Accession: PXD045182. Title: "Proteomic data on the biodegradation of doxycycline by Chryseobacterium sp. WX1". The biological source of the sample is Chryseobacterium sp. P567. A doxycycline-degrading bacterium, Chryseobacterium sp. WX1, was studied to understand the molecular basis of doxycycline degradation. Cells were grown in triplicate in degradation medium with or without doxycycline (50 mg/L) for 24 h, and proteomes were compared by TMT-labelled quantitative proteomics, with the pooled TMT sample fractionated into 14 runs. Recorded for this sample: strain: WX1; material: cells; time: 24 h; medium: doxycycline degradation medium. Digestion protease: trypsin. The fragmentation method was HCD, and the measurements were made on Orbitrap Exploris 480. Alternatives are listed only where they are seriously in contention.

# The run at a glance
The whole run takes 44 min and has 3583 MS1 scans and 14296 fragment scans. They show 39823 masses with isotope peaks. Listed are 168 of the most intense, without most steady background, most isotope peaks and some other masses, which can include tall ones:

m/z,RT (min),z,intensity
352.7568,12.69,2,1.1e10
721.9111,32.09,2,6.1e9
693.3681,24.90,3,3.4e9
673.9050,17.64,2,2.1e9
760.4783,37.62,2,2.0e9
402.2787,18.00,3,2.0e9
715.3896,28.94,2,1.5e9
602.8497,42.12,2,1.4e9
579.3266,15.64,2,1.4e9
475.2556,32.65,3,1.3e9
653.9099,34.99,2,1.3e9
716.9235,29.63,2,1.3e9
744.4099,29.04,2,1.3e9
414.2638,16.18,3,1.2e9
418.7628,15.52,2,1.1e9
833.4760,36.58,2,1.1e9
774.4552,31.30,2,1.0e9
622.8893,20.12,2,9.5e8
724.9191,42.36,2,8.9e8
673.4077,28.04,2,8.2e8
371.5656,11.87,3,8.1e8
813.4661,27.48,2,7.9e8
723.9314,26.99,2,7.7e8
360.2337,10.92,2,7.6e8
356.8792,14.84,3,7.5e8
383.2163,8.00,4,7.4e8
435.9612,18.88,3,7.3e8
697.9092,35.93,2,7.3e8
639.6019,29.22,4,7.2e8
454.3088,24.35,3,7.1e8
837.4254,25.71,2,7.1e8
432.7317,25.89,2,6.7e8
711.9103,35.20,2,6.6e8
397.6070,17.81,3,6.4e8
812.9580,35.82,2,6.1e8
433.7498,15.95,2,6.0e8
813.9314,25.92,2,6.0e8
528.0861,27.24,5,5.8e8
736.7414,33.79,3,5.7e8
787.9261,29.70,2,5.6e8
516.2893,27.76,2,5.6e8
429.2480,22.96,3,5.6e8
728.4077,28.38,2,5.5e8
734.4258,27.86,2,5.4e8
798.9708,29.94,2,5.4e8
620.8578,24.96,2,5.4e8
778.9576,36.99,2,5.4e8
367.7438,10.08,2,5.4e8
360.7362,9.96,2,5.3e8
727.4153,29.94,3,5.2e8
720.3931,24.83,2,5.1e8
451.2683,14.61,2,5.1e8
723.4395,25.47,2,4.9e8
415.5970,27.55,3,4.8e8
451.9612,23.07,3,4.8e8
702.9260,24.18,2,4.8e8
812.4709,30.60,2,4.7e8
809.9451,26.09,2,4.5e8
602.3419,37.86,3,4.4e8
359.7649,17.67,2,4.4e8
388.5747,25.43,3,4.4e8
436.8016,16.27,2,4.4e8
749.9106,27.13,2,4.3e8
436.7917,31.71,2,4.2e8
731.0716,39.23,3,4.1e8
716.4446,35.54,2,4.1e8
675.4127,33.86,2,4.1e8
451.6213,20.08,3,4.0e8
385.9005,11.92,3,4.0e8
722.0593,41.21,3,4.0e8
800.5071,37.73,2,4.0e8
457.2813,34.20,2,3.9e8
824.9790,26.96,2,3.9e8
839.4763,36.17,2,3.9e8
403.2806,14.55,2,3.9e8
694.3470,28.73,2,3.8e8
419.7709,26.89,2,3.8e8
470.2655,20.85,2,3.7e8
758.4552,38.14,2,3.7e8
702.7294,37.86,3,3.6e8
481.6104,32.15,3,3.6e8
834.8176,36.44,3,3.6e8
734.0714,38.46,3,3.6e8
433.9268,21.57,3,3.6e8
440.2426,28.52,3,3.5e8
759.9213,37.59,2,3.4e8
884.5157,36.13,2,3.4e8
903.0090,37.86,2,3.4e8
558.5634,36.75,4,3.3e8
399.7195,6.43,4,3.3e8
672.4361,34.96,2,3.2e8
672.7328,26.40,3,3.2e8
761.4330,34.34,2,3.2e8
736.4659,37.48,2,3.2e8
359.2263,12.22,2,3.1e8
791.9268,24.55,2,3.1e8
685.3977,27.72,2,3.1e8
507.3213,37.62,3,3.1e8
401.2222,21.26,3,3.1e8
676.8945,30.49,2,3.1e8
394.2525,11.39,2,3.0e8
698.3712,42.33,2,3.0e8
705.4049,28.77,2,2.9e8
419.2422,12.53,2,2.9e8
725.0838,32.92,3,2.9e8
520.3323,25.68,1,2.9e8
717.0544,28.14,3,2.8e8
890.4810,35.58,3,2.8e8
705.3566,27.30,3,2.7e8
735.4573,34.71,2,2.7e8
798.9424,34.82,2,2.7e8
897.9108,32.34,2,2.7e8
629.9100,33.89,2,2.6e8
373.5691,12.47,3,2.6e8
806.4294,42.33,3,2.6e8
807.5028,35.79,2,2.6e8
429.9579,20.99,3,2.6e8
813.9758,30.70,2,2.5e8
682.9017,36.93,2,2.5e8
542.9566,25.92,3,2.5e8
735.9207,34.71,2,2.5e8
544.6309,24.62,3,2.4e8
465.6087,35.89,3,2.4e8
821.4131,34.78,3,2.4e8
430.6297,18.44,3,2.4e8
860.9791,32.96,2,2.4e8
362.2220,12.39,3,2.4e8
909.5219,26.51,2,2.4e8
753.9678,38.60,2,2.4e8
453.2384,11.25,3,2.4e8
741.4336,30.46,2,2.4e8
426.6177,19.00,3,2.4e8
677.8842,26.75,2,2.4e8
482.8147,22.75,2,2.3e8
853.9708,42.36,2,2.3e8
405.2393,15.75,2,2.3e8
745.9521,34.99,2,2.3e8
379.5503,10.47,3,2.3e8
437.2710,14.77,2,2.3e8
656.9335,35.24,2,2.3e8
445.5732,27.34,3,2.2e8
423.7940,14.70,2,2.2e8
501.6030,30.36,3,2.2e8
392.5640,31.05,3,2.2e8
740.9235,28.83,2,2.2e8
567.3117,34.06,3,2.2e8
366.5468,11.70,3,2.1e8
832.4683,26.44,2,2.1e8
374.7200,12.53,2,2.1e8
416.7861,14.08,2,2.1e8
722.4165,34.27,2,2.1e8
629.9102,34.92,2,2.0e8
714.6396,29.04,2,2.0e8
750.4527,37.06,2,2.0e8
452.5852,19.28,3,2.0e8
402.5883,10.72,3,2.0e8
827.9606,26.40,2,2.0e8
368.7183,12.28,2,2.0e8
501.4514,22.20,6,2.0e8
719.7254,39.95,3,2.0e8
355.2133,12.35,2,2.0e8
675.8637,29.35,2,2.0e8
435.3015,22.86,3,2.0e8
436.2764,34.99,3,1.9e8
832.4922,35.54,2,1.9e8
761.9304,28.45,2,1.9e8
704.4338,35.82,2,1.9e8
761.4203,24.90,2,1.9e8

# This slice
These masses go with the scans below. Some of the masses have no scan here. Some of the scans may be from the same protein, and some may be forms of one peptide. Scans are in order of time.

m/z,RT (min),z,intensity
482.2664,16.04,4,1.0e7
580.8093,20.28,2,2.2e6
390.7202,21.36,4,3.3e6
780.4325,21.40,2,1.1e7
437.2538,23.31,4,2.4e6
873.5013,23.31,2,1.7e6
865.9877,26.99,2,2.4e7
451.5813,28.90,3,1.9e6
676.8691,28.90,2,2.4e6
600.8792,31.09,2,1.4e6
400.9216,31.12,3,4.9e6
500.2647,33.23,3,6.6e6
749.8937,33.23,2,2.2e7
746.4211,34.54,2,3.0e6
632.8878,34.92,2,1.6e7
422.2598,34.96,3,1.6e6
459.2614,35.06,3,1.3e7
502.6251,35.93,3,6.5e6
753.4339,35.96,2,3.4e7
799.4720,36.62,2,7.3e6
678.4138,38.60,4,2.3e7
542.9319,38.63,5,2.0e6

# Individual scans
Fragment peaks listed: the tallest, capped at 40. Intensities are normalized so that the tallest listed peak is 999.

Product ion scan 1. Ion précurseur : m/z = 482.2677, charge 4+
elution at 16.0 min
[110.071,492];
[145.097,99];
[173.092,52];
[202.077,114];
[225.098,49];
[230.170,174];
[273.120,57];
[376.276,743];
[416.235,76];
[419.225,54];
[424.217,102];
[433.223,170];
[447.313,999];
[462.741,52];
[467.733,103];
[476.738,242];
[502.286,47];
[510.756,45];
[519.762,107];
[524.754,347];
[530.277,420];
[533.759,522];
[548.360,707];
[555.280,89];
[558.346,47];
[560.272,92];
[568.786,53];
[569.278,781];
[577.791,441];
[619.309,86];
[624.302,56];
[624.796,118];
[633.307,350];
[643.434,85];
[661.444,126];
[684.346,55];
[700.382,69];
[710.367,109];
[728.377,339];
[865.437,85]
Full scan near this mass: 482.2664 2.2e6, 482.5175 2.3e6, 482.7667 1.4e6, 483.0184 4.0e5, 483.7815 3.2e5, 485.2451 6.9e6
Peptide: [TMT6plex]-EGNPTHSNAQLTAK[TMT6plex] (prob. 99%)
From: StlD/DarB family beta-ketosynthase (EU348_12810, A0A411DNR3, Chryseobacterium indologenes)
Fragment matches: 110.071 (immonium H), 145.097 (int(TA-CO)), 173.092 (int(TA)), 225.098 (int(HS)), 230.170 (intact tag), 273.120 (int(SNA)), 376.276 (y1), 416.235 (b2), 424.217 (b6-H2O 2+), 433.223 (b6 2+), 447.313 (y2), 467.733 (b7-H2O 2+), 476.738 (b7 2+), 502.286 (a3), 524.754 (b8-H2O 2+), 530.277 (b3), 533.759 (b8 2+), 548.360 (y3), 560.272 (b9-H2O 2+), 569.278 (b9 2+), 624.302 (b10-H2O 2+), 624.796 (b10-NH3 2+), 633.307 (b10 2+), 643.434 (y4-H2O), 661.444 (y4), 700.382 (a5), 710.367 (b5-H2O), 728.377 (b5), 865.437 (b6)

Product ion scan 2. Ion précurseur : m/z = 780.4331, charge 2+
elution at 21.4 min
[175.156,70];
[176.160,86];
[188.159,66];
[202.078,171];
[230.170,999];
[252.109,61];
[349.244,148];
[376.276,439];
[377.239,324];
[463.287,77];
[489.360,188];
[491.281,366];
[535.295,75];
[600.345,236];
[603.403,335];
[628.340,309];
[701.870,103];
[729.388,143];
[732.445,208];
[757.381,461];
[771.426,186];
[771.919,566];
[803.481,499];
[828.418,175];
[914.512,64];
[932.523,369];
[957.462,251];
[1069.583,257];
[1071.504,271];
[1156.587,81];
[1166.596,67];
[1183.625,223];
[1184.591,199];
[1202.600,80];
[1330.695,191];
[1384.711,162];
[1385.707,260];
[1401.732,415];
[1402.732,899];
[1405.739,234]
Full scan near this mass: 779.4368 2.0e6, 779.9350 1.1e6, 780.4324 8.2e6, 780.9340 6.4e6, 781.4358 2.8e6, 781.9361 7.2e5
Peptide: [TMT6plex]-FNHEAENLK[TMT6plex] (prob. 99%)
From: StlD/DarB family beta-ketosynthase (EU348_12810, A0A411DNR3, Chryseobacterium indologenes)
Fragment matches: 230.170 (intact tag), 252.109 (int(NH)), 349.244 (a1), 376.276 (y1), 377.239 (b1), 463.287 (a2), 489.360 (y2), 491.281 (b2), 535.295 (y7 2+), 600.345 (a3), 603.403 (y3), 628.340 (b3), 729.388 (a4), 732.445 (y4), 757.381 (b4), 771.426 (prec-H2O 2+), 771.919 (prec-NH3 2+), 803.481 (y5), 828.418 (b5), 914.512 (y6-H2O), 932.523 (y6), 957.462 (b6), 1069.583 (y7), 1071.504 (b7), 1156.587 (a8), 1183.625 (y8), 1184.591 (b8)

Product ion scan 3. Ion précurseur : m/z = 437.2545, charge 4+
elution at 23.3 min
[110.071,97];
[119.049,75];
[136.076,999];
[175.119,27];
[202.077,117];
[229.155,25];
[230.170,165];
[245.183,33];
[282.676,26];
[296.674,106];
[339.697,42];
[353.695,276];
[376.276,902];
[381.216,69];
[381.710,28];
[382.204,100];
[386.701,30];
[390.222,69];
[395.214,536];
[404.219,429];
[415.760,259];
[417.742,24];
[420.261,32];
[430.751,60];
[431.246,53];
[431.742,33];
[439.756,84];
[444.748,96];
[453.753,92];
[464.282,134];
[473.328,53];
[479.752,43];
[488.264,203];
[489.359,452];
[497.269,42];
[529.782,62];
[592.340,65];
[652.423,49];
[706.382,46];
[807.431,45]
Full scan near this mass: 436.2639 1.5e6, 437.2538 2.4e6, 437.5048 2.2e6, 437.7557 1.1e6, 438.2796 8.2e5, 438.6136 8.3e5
Peptide: [TMT6plex]-PHQNTVSTYLK[TMT6plex] (prob. 99%)
From: Transcriptional regulator (EU348_21600, A0A411DT96, Chryseobacterium indologenes)
Fragment matches: 110.071 (immonium H), 136.076 (immonium Y), 230.170 (intact tag), 245.183 (y2 2+), 296.674 (b3 2+), 353.695 (b4 2+), 376.276 (y1), 395.214 (b5-H2O 2+), 404.219 (b5 2+), 444.748 (b6-H2O 2+), 453.753 (b6 2+), 464.282 (b2), 488.264 (b7-H2O 2+), 489.359 (y2), 497.269 (b7 2+), 592.340 (b3), 652.423 (y3), 706.382 (b4), 807.431 (b5)

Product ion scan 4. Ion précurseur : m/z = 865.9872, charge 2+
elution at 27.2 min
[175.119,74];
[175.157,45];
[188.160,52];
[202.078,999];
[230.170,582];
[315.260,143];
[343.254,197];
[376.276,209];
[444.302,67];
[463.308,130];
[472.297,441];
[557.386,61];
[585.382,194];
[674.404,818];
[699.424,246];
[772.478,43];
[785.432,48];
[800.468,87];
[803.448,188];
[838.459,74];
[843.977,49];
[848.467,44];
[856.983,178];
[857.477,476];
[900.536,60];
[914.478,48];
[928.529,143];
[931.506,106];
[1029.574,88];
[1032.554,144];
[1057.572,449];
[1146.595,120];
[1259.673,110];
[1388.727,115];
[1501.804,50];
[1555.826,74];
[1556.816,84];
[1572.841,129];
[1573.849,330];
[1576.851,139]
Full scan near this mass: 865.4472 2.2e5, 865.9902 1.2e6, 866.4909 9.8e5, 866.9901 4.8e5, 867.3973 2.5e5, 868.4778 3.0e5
Peptide: [TMT6plex]-LELNTQEPNSK[TMT6plex] (prob. 99%)
From: Prevent-host-death protein (EG352_05540, A0A1Z3W199, Chryseobacterium indologenes)
Fragment matches: 230.170 (intact tag), 315.260 (a1), 343.254 (b1), 376.276 (y1), 444.302 (a2), 463.308 (y2), 472.297 (b2), 557.386 (a3), 585.382 (b3), 674.404 (y4), 699.424 (b4), 772.478 (a5), 785.432 (y5-H2O), 800.468 (b5), 803.448 (y5), 856.983 (prec-H2O 2+), 857.477 (prec-NH3 2+), 900.536 (a6), 914.478 (y6-NH3), 928.529 (b6), 931.506 (y6), 1029.574 (a7), 1032.554 (y7), 1057.572 (b7), 1146.595 (y8), 1259.673 (y9), 1388.727 (y10)

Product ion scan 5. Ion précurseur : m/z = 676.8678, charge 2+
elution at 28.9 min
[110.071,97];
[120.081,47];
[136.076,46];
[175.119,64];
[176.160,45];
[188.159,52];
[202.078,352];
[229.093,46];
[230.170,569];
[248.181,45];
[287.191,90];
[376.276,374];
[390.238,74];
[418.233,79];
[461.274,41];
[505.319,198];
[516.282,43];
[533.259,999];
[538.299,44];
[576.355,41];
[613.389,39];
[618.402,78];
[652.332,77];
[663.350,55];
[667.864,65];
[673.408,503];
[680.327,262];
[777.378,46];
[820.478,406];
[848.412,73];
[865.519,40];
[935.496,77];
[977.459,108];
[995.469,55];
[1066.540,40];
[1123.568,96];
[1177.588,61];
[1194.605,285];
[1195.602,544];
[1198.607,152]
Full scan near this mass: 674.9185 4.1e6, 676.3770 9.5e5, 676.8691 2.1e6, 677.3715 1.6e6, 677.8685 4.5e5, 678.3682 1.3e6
Peptide: [TMT6plex]-GMDFPAEK[TMT6plex] (prob. 99%)
From: StlD/DarB family beta-ketosynthase (EU348_12810, A0A411DNR3, Chryseobacterium indologenes)
Fragment matches: 120.081 (immonium F), 230.170 (intact tag), 287.191 (b1), 376.276 (y1), 390.238 (a2), 418.233 (b2), 505.319 (y2), 533.259 (b3), 576.355 (y3), 652.332 (a4), 667.864 (prec-H2O 2+), 673.408 (y4), 680.327 (b4), 777.378 (b5), 820.478 (y5), 848.412 (b6), 935.496 (y6), 977.459 (b7), 1066.540 (y7)

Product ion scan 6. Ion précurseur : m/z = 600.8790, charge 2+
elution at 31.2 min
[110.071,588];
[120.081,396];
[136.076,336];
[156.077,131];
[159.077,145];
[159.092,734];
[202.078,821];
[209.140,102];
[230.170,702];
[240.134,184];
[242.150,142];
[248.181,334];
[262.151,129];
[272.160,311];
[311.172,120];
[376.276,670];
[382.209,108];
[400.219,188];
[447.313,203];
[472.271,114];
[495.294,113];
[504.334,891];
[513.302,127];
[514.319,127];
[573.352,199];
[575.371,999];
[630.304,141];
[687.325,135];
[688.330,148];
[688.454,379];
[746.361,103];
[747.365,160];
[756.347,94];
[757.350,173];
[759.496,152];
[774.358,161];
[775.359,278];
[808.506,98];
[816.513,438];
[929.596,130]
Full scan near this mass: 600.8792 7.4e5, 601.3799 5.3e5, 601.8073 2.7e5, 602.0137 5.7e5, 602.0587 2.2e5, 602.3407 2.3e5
Peptide: SAILGAIAGAK[TMT6plex] (prob. 99%)
From: Fructose-bisphosphate aldolase (fbaA, A0A411DRX4, Chryseobacterium indologenes)
Fragment matches: 159.077 (b2), 230.170 (intact tag), 242.150 (int(LGA)), 272.160 (b3), 376.276 (y1), 447.313 (y2), 495.294 (b6-H2O), 504.334 (y3), 513.302 (b6), 575.371 (y4), 688.454 (y5), 759.496 (y6), 816.513 (y7), 929.596 (y8)

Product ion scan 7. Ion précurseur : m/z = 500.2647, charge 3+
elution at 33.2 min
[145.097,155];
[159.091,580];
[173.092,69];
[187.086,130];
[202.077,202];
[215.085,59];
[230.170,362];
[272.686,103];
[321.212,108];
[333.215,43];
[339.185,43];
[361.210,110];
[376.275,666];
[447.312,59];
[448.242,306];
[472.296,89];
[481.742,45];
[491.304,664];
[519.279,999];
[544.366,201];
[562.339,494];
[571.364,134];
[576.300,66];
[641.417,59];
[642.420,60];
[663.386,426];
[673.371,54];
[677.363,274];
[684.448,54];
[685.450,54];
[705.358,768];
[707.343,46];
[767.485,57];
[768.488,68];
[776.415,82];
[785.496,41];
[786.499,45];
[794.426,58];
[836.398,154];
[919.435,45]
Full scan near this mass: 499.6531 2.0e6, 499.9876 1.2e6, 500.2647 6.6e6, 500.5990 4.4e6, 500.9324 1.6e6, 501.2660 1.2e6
Peptide: [TMT6plex]-MSAWMTADK[TMT6plex] (prob. 99%)
From: StlD/DarB family beta-ketosynthase (EU348_12810, A0A411DNR3, Chryseobacterium indologenes)
Fragment matches: 145.097 (int(TA-CO)), 159.091 (immonium W), 173.092 (int(TA)), 230.170 (intact tag), 333.215 (a1), 361.210 (b1), 376.275 (y1), 448.242 (b2), 491.304 (y2), 519.279 (b3), 562.339 (y3), 663.386 (y4), 677.363 (a4), 705.358 (b4), 776.415 (y5-H2O), 794.426 (y5), 836.398 (b5), 919.435 (b6-H2O)

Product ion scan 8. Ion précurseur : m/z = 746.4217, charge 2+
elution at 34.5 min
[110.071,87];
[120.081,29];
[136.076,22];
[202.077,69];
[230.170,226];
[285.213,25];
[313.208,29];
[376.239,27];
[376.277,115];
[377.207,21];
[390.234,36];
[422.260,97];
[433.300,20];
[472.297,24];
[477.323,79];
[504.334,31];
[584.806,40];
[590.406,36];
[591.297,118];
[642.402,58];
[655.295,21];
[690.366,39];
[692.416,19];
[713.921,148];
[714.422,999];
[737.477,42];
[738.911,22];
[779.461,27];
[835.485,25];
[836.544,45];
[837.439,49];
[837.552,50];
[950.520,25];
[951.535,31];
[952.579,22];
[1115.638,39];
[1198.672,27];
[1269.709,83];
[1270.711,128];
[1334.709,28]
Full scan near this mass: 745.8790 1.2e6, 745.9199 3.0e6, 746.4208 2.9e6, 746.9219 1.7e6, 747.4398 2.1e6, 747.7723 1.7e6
Peptide: [TMT6plex]-M[Oxidation]YDVFITK[TMT6plex] at M+1 (prob. 90%)
From: StlD/DarB family beta-ketosynthase (EU348_12810, A0A411DNR3, Chryseobacterium indologenes)
Fragment matches: 120.081 (immonium F), 136.076 (immonium Y), 230.170 (intact tag), 376.277 (y1), 377.207 (b1), 477.323 (y2), 590.406 (y3), 591.297 (b3-CH4SO), 655.295 (b3), 690.366 (b4-CH4SO), 713.921 (prec-CH4SO 2+), 714.422 (prec-CH4SO 2+ isotope), 737.477 (y4), 836.544 (y5), 837.439 (b5-CH4SO), 837.552 (y5 isotope), 950.520 (b6-CH4SO)

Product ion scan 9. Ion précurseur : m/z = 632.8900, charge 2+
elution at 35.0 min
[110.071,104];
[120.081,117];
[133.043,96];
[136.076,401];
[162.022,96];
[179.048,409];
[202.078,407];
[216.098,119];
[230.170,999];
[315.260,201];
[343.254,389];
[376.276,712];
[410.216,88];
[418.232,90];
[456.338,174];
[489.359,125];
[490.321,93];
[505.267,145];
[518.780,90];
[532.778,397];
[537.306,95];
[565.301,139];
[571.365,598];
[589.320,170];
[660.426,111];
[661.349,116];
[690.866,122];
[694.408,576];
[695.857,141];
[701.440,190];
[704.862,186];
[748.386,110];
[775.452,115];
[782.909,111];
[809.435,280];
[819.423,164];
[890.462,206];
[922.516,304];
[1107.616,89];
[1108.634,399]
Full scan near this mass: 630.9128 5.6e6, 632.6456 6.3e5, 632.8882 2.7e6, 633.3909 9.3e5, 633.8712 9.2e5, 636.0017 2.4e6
Peptide: [TMT6plex]-LLN[Deamidated]GFNK[TMT6plex] (prob. 90%)
From: Amino acid adenylation domain-containing protein (EU348_18460, A0A411DRQ5, Chryseobacterium indologenes)
Fragment matches: 120.081 (immonium F), 230.170 (intact tag), 315.260 (a1), 343.254 (b1), 376.276 (y1), 456.338 (b2), 490.321 (y2), 571.365 (b3), 694.408 (y4), 775.452 (b5), 809.435 (y5), 922.516 (y6)

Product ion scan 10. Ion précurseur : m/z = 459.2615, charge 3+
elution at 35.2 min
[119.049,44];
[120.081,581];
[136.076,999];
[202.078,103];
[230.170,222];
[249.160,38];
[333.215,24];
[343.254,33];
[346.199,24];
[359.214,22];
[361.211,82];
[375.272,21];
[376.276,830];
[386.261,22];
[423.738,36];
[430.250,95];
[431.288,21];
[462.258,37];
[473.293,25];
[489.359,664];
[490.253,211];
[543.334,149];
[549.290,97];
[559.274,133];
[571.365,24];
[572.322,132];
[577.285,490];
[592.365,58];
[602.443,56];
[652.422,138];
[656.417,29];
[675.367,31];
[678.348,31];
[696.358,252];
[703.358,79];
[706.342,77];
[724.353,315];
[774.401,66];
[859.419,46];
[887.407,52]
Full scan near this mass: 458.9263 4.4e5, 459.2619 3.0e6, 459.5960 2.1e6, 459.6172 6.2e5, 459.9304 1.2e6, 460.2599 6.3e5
Peptide: [TMT6plex]-MESFYLK[TMT6plex] (prob. 90%)
From: Transcriptional regulator (EU348_21600, A0A411DT96, Chryseobacterium indologenes)
Fragment matches: 120.081 (immonium F), 136.076 (immonium Y), 230.170 (intact tag), 333.215 (a1), 361.211 (b1), 376.276 (y1), 462.258 (a2), 489.359 (y2), 490.253 (b2), 549.290 (a3), 559.274 (b3-H2O), 577.285 (b3), 652.422 (y3), 696.358 (a4), 706.342 (b4-H2O), 724.353 (b4)

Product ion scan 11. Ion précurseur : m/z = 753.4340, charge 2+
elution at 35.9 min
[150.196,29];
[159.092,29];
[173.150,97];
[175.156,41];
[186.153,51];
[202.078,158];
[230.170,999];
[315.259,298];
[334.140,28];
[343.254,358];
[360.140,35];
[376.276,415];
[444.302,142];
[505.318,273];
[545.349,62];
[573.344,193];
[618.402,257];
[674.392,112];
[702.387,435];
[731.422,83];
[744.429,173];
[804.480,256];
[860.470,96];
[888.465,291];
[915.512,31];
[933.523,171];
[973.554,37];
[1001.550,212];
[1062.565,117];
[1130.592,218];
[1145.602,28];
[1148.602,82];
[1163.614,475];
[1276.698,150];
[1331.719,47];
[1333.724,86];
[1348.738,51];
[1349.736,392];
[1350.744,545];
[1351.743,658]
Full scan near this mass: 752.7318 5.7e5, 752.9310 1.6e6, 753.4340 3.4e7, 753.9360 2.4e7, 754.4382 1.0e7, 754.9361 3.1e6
Peptide: [TMT6plex]-ITEEWLEK[TMT6plex] (prob. 99%)
From: Uncharacterized protein (EU348_21090, A0A411DT48, Chryseobacterium indologenes)
Fragment matches: 159.092 (immonium W), 230.170 (intact tag), 315.259 (a1), 343.254 (b1), 360.140 (int(TEE)), 376.276 (y1), 444.302 (b2), 505.318 (y2), 545.349 (a3), 573.344 (b3), 618.402 (y3), 674.392 (a4), 702.387 (b4), 744.429 (prec-H2O 2+), 804.480 (y4), 860.470 (a5), 888.465 (b5), 915.512 (y5-H2O), 933.523 (y5), 973.554 (a6), 1001.550 (b6), 1062.565 (y6), 1130.592 (b7), 1145.602 (y7-H2O), 1163.614 (y7)

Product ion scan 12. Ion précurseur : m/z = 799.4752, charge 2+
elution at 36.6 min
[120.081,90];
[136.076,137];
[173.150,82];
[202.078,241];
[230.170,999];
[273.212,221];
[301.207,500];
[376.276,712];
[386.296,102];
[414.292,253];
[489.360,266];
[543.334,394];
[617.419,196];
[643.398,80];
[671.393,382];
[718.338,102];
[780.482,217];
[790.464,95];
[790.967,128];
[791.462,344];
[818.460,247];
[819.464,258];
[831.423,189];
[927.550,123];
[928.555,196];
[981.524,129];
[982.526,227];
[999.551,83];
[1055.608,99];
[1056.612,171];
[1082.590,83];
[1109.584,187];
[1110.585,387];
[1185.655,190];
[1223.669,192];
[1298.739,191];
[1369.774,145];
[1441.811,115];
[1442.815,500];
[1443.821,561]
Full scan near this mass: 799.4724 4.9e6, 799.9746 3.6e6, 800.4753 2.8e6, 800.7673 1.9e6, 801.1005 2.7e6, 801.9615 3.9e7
Peptide: [TMT6plex]-ALEQFYQIK[TMT6plex] (prob. 90%)
From: Acyl carrier protein (EU348_10525, A0A411DMK8, Chryseobacterium indologenes)
Fragment matches: 120.081 (immonium F), 136.076 (immonium Y), 230.170 (intact tag), 273.212 (a1), 301.207 (b1), 376.276 (y1), 386.296 (a2), 414.292 (b2), 489.360 (y2), 543.334 (b3), 617.419 (y3), 643.398 (a4), 671.393 (b4), 780.482 (y4), 790.464 (prec-H2O 2+), 790.967 (prec-H2O 2+ isotope), 818.460 (b5), 819.464 (b5 isotope), 927.550 (y5), 981.524 (b6), 1055.608 (y6), 1109.584 (b7)

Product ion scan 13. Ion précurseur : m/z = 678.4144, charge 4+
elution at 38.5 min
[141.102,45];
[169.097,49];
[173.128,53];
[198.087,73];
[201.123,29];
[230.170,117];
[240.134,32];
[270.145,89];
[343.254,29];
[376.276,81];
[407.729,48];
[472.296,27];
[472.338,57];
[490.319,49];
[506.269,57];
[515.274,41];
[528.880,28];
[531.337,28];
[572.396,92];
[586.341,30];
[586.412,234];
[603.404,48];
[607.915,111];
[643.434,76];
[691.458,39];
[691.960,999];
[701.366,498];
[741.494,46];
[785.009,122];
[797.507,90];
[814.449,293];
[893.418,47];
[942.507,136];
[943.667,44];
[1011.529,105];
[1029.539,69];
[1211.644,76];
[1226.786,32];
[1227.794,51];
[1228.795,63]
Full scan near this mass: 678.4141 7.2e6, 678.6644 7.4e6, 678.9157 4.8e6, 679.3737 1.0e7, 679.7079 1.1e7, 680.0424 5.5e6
Peptide: [TMT6plex]-IENDIQSISVPAASIK[TMT6plex]PIK[TMT6plex] (prob. 99%)
From: Uncharacterized protein (EU348_21090, A0A411DT48, Chryseobacterium indologenes)
Fragment matches: 141.102 (int(PA-CO)), 169.097 (int(PA)), 173.128 (int(SI-CO)), 201.123 (int(SI)), 230.170 (intact tag), 240.134 (int(PAA)), 343.254 (b1), 376.276 (y1), 472.296 (b2), 472.338 (y4 2+), 528.880 (y5 2+), 572.396 (y6 2+), 586.341 (b3), 586.412 (y3), 607.915 (y7 2+), 643.434 (y8 2+), 691.960 (y9 2+), 701.366 (b4), 741.494 (y10 2+), 785.009 (y11 2+), 797.507 (int(PAASIK[TMT6plex])), 814.449 (b5), 942.507 (b6), 943.667 (y4), 1011.529 (b7-H2O), 1029.539 (b7), 1211.644 (b9-H2O)

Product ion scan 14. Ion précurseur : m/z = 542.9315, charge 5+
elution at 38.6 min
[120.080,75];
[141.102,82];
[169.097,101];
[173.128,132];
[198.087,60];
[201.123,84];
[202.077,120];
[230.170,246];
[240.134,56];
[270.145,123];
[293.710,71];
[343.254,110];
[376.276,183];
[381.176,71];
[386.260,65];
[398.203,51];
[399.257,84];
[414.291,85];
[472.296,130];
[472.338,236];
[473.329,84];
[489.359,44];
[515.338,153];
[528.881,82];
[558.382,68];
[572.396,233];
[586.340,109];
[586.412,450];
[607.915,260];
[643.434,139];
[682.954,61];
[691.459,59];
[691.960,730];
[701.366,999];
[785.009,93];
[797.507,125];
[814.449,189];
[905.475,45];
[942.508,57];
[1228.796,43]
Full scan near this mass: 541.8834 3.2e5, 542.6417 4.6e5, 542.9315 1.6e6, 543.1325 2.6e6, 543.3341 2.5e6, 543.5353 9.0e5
Same neutral mass as scan 13, in a different charge state and at about the same time. Shared peaks include that scan's y3, y4 2+, y5 2+, y6 2+, y7 2+, y8 2+, y9 2+ and y11 2+.
Peptide: [TMT6plex]-IENDIQSISVPAASIK[TMT6plex]PIK[TMT6plex] (prob. 99%)
From: Uncharacterized protein (EU348_21090, A0A411DT48, Chryseobacterium indologenes)
Fragment matches: 141.102 (int(PA-CO)), 169.097 (int(PA)), 173.128 (int(SI-CO)), 201.123 (int(SI)), 230.170 (intact tag), 240.134 (int(PAA)), 293.710 (y3 2+), 343.254 (b1), 376.276 (y1), 472.296 (b2), 472.338 (y4 2+), 489.359 (y2), 528.881 (y5 2+), 558.382 (int(SIK[TMT6plex])), 572.396 (y6 2+), 586.340 (b3), 586.412 (y3), 607.915 (y7 2+), 643.434 (y8 2+), 682.954 (y9-H2O 2+), 691.960 (y9 2+), 701.366 (b4), 785.009 (y11 2+), 797.507 (int(PAASIK[TMT6plex])), 814.449 (b5), 942.508 (b6)

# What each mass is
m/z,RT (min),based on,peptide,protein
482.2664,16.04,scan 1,[TMT6plex]-EGNPTHSNAQLTAK[TMT6plex],StlD/DarB family beta-ketosynthase (A0A411DNR3)
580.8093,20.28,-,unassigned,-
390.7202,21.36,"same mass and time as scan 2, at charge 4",[TMT6plex]-FNHEAENLK[TMT6plex],StlD/DarB family beta-ketosynthase (A0A411DNR3)
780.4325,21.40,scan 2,[TMT6plex]-FNHEAENLK[TMT6plex],StlD/DarB family beta-ketosynthase (A0A411DNR3)
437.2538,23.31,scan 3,[TMT6plex]-PHQNTVSTYLK[TMT6plex],Transcriptional regulator (A0A411DT96)
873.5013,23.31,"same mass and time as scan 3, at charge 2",[TMT6plex]-PHQNTVSTYLK[TMT6plex],Transcriptional regulator (A0A411DT96)
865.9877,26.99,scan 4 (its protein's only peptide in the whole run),[TMT6plex]-LELNTQEPNSK[TMT6plex],Prevent-host-death protein (A0A1Z3W199) (rests on one peptide)
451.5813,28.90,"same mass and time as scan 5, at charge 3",[TMT6plex]-GMDFPAEK[TMT6plex],StlD/DarB family beta-ketosynthase (A0A411DNR3)
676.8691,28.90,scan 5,[TMT6plex]-GMDFPAEK[TMT6plex],StlD/DarB family beta-ketosynthase (A0A411DNR3)
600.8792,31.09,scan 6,SAILGAIAGAK[TMT6plex],fbaA
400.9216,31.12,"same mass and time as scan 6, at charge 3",SAILGAIAGAK[TMT6plex],fbaA
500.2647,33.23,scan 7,[TMT6plex]-MSAWMTADK[TMT6plex],StlD/DarB family beta-ketosynthase (A0A411DNR3)
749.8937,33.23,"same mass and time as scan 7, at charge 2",[TMT6plex]-MSAWMTADK[TMT6plex],StlD/DarB family beta-ketosynthase (A0A411DNR3)
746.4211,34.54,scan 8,[TMT6plex]-M[Oxidation]YDVFITK[TMT6plex] at M+1,StlD/DarB family beta-ketosynthase (A0A411DNR3)
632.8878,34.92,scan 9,[TMT6plex]-LLN[Deamidated]GFNK[TMT6plex],Amino acid adenylation domain-containing protein (A0A411DRQ5)
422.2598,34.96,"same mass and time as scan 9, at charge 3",[TMT6plex]-LLN[Deamidated]GFNK[TMT6plex],Amino acid adenylation domain-containing protein (A0A411DRQ5)
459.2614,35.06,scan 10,[TMT6plex]-MESFYLK[TMT6plex],Transcriptional regulator (A0A411DT96)
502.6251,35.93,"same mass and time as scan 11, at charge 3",[TMT6plex]-ITEEWLEK[TMT6plex],Uncharacterized protein (A0A411DT48)
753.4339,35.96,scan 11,[TMT6plex]-ITEEWLEK[TMT6plex],Uncharacterized protein (A0A411DT48)
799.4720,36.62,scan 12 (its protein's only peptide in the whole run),[TMT6plex]-ALEQFYQIK[TMT6plex],Acyl carrier protein (A0A411DMK8) (rests on one peptide)
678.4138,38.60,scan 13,[TMT6plex]-IENDIQSISVPAASIK[TMT6plex]PIK[TMT6plex],Uncharacterized protein (A0A411DT48)
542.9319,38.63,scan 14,[TMT6plex]-IENDIQSISVPAASIK[TMT6plex]PIK[TMT6plex],Uncharacterized protein (A0A411DT48)

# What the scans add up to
- Scans 1, 2, 5, 7 and 8: 5 peptides of StlD/DarB family beta-ketosynthase (EU348_12810, A0A411DNR3, Chryseobacterium indologenes). These scans cover residues 1-8, 57-70, 155-172 and 317-324 of its 379 residues.
- Scans 3 and 10: 2 peptides of Transcriptional regulator (EU348_21600, A0A411DT96, Chryseobacterium indologenes). These scans cover residues 20-26 and 37-47 of its 165 residues.
- Scans 11, 13 and 14: 2 peptides of Uncharacterized protein (EU348_21090, A0A411DT48, Chryseobacterium indologenes). These scans cover residues 36-62 of its 137 residues.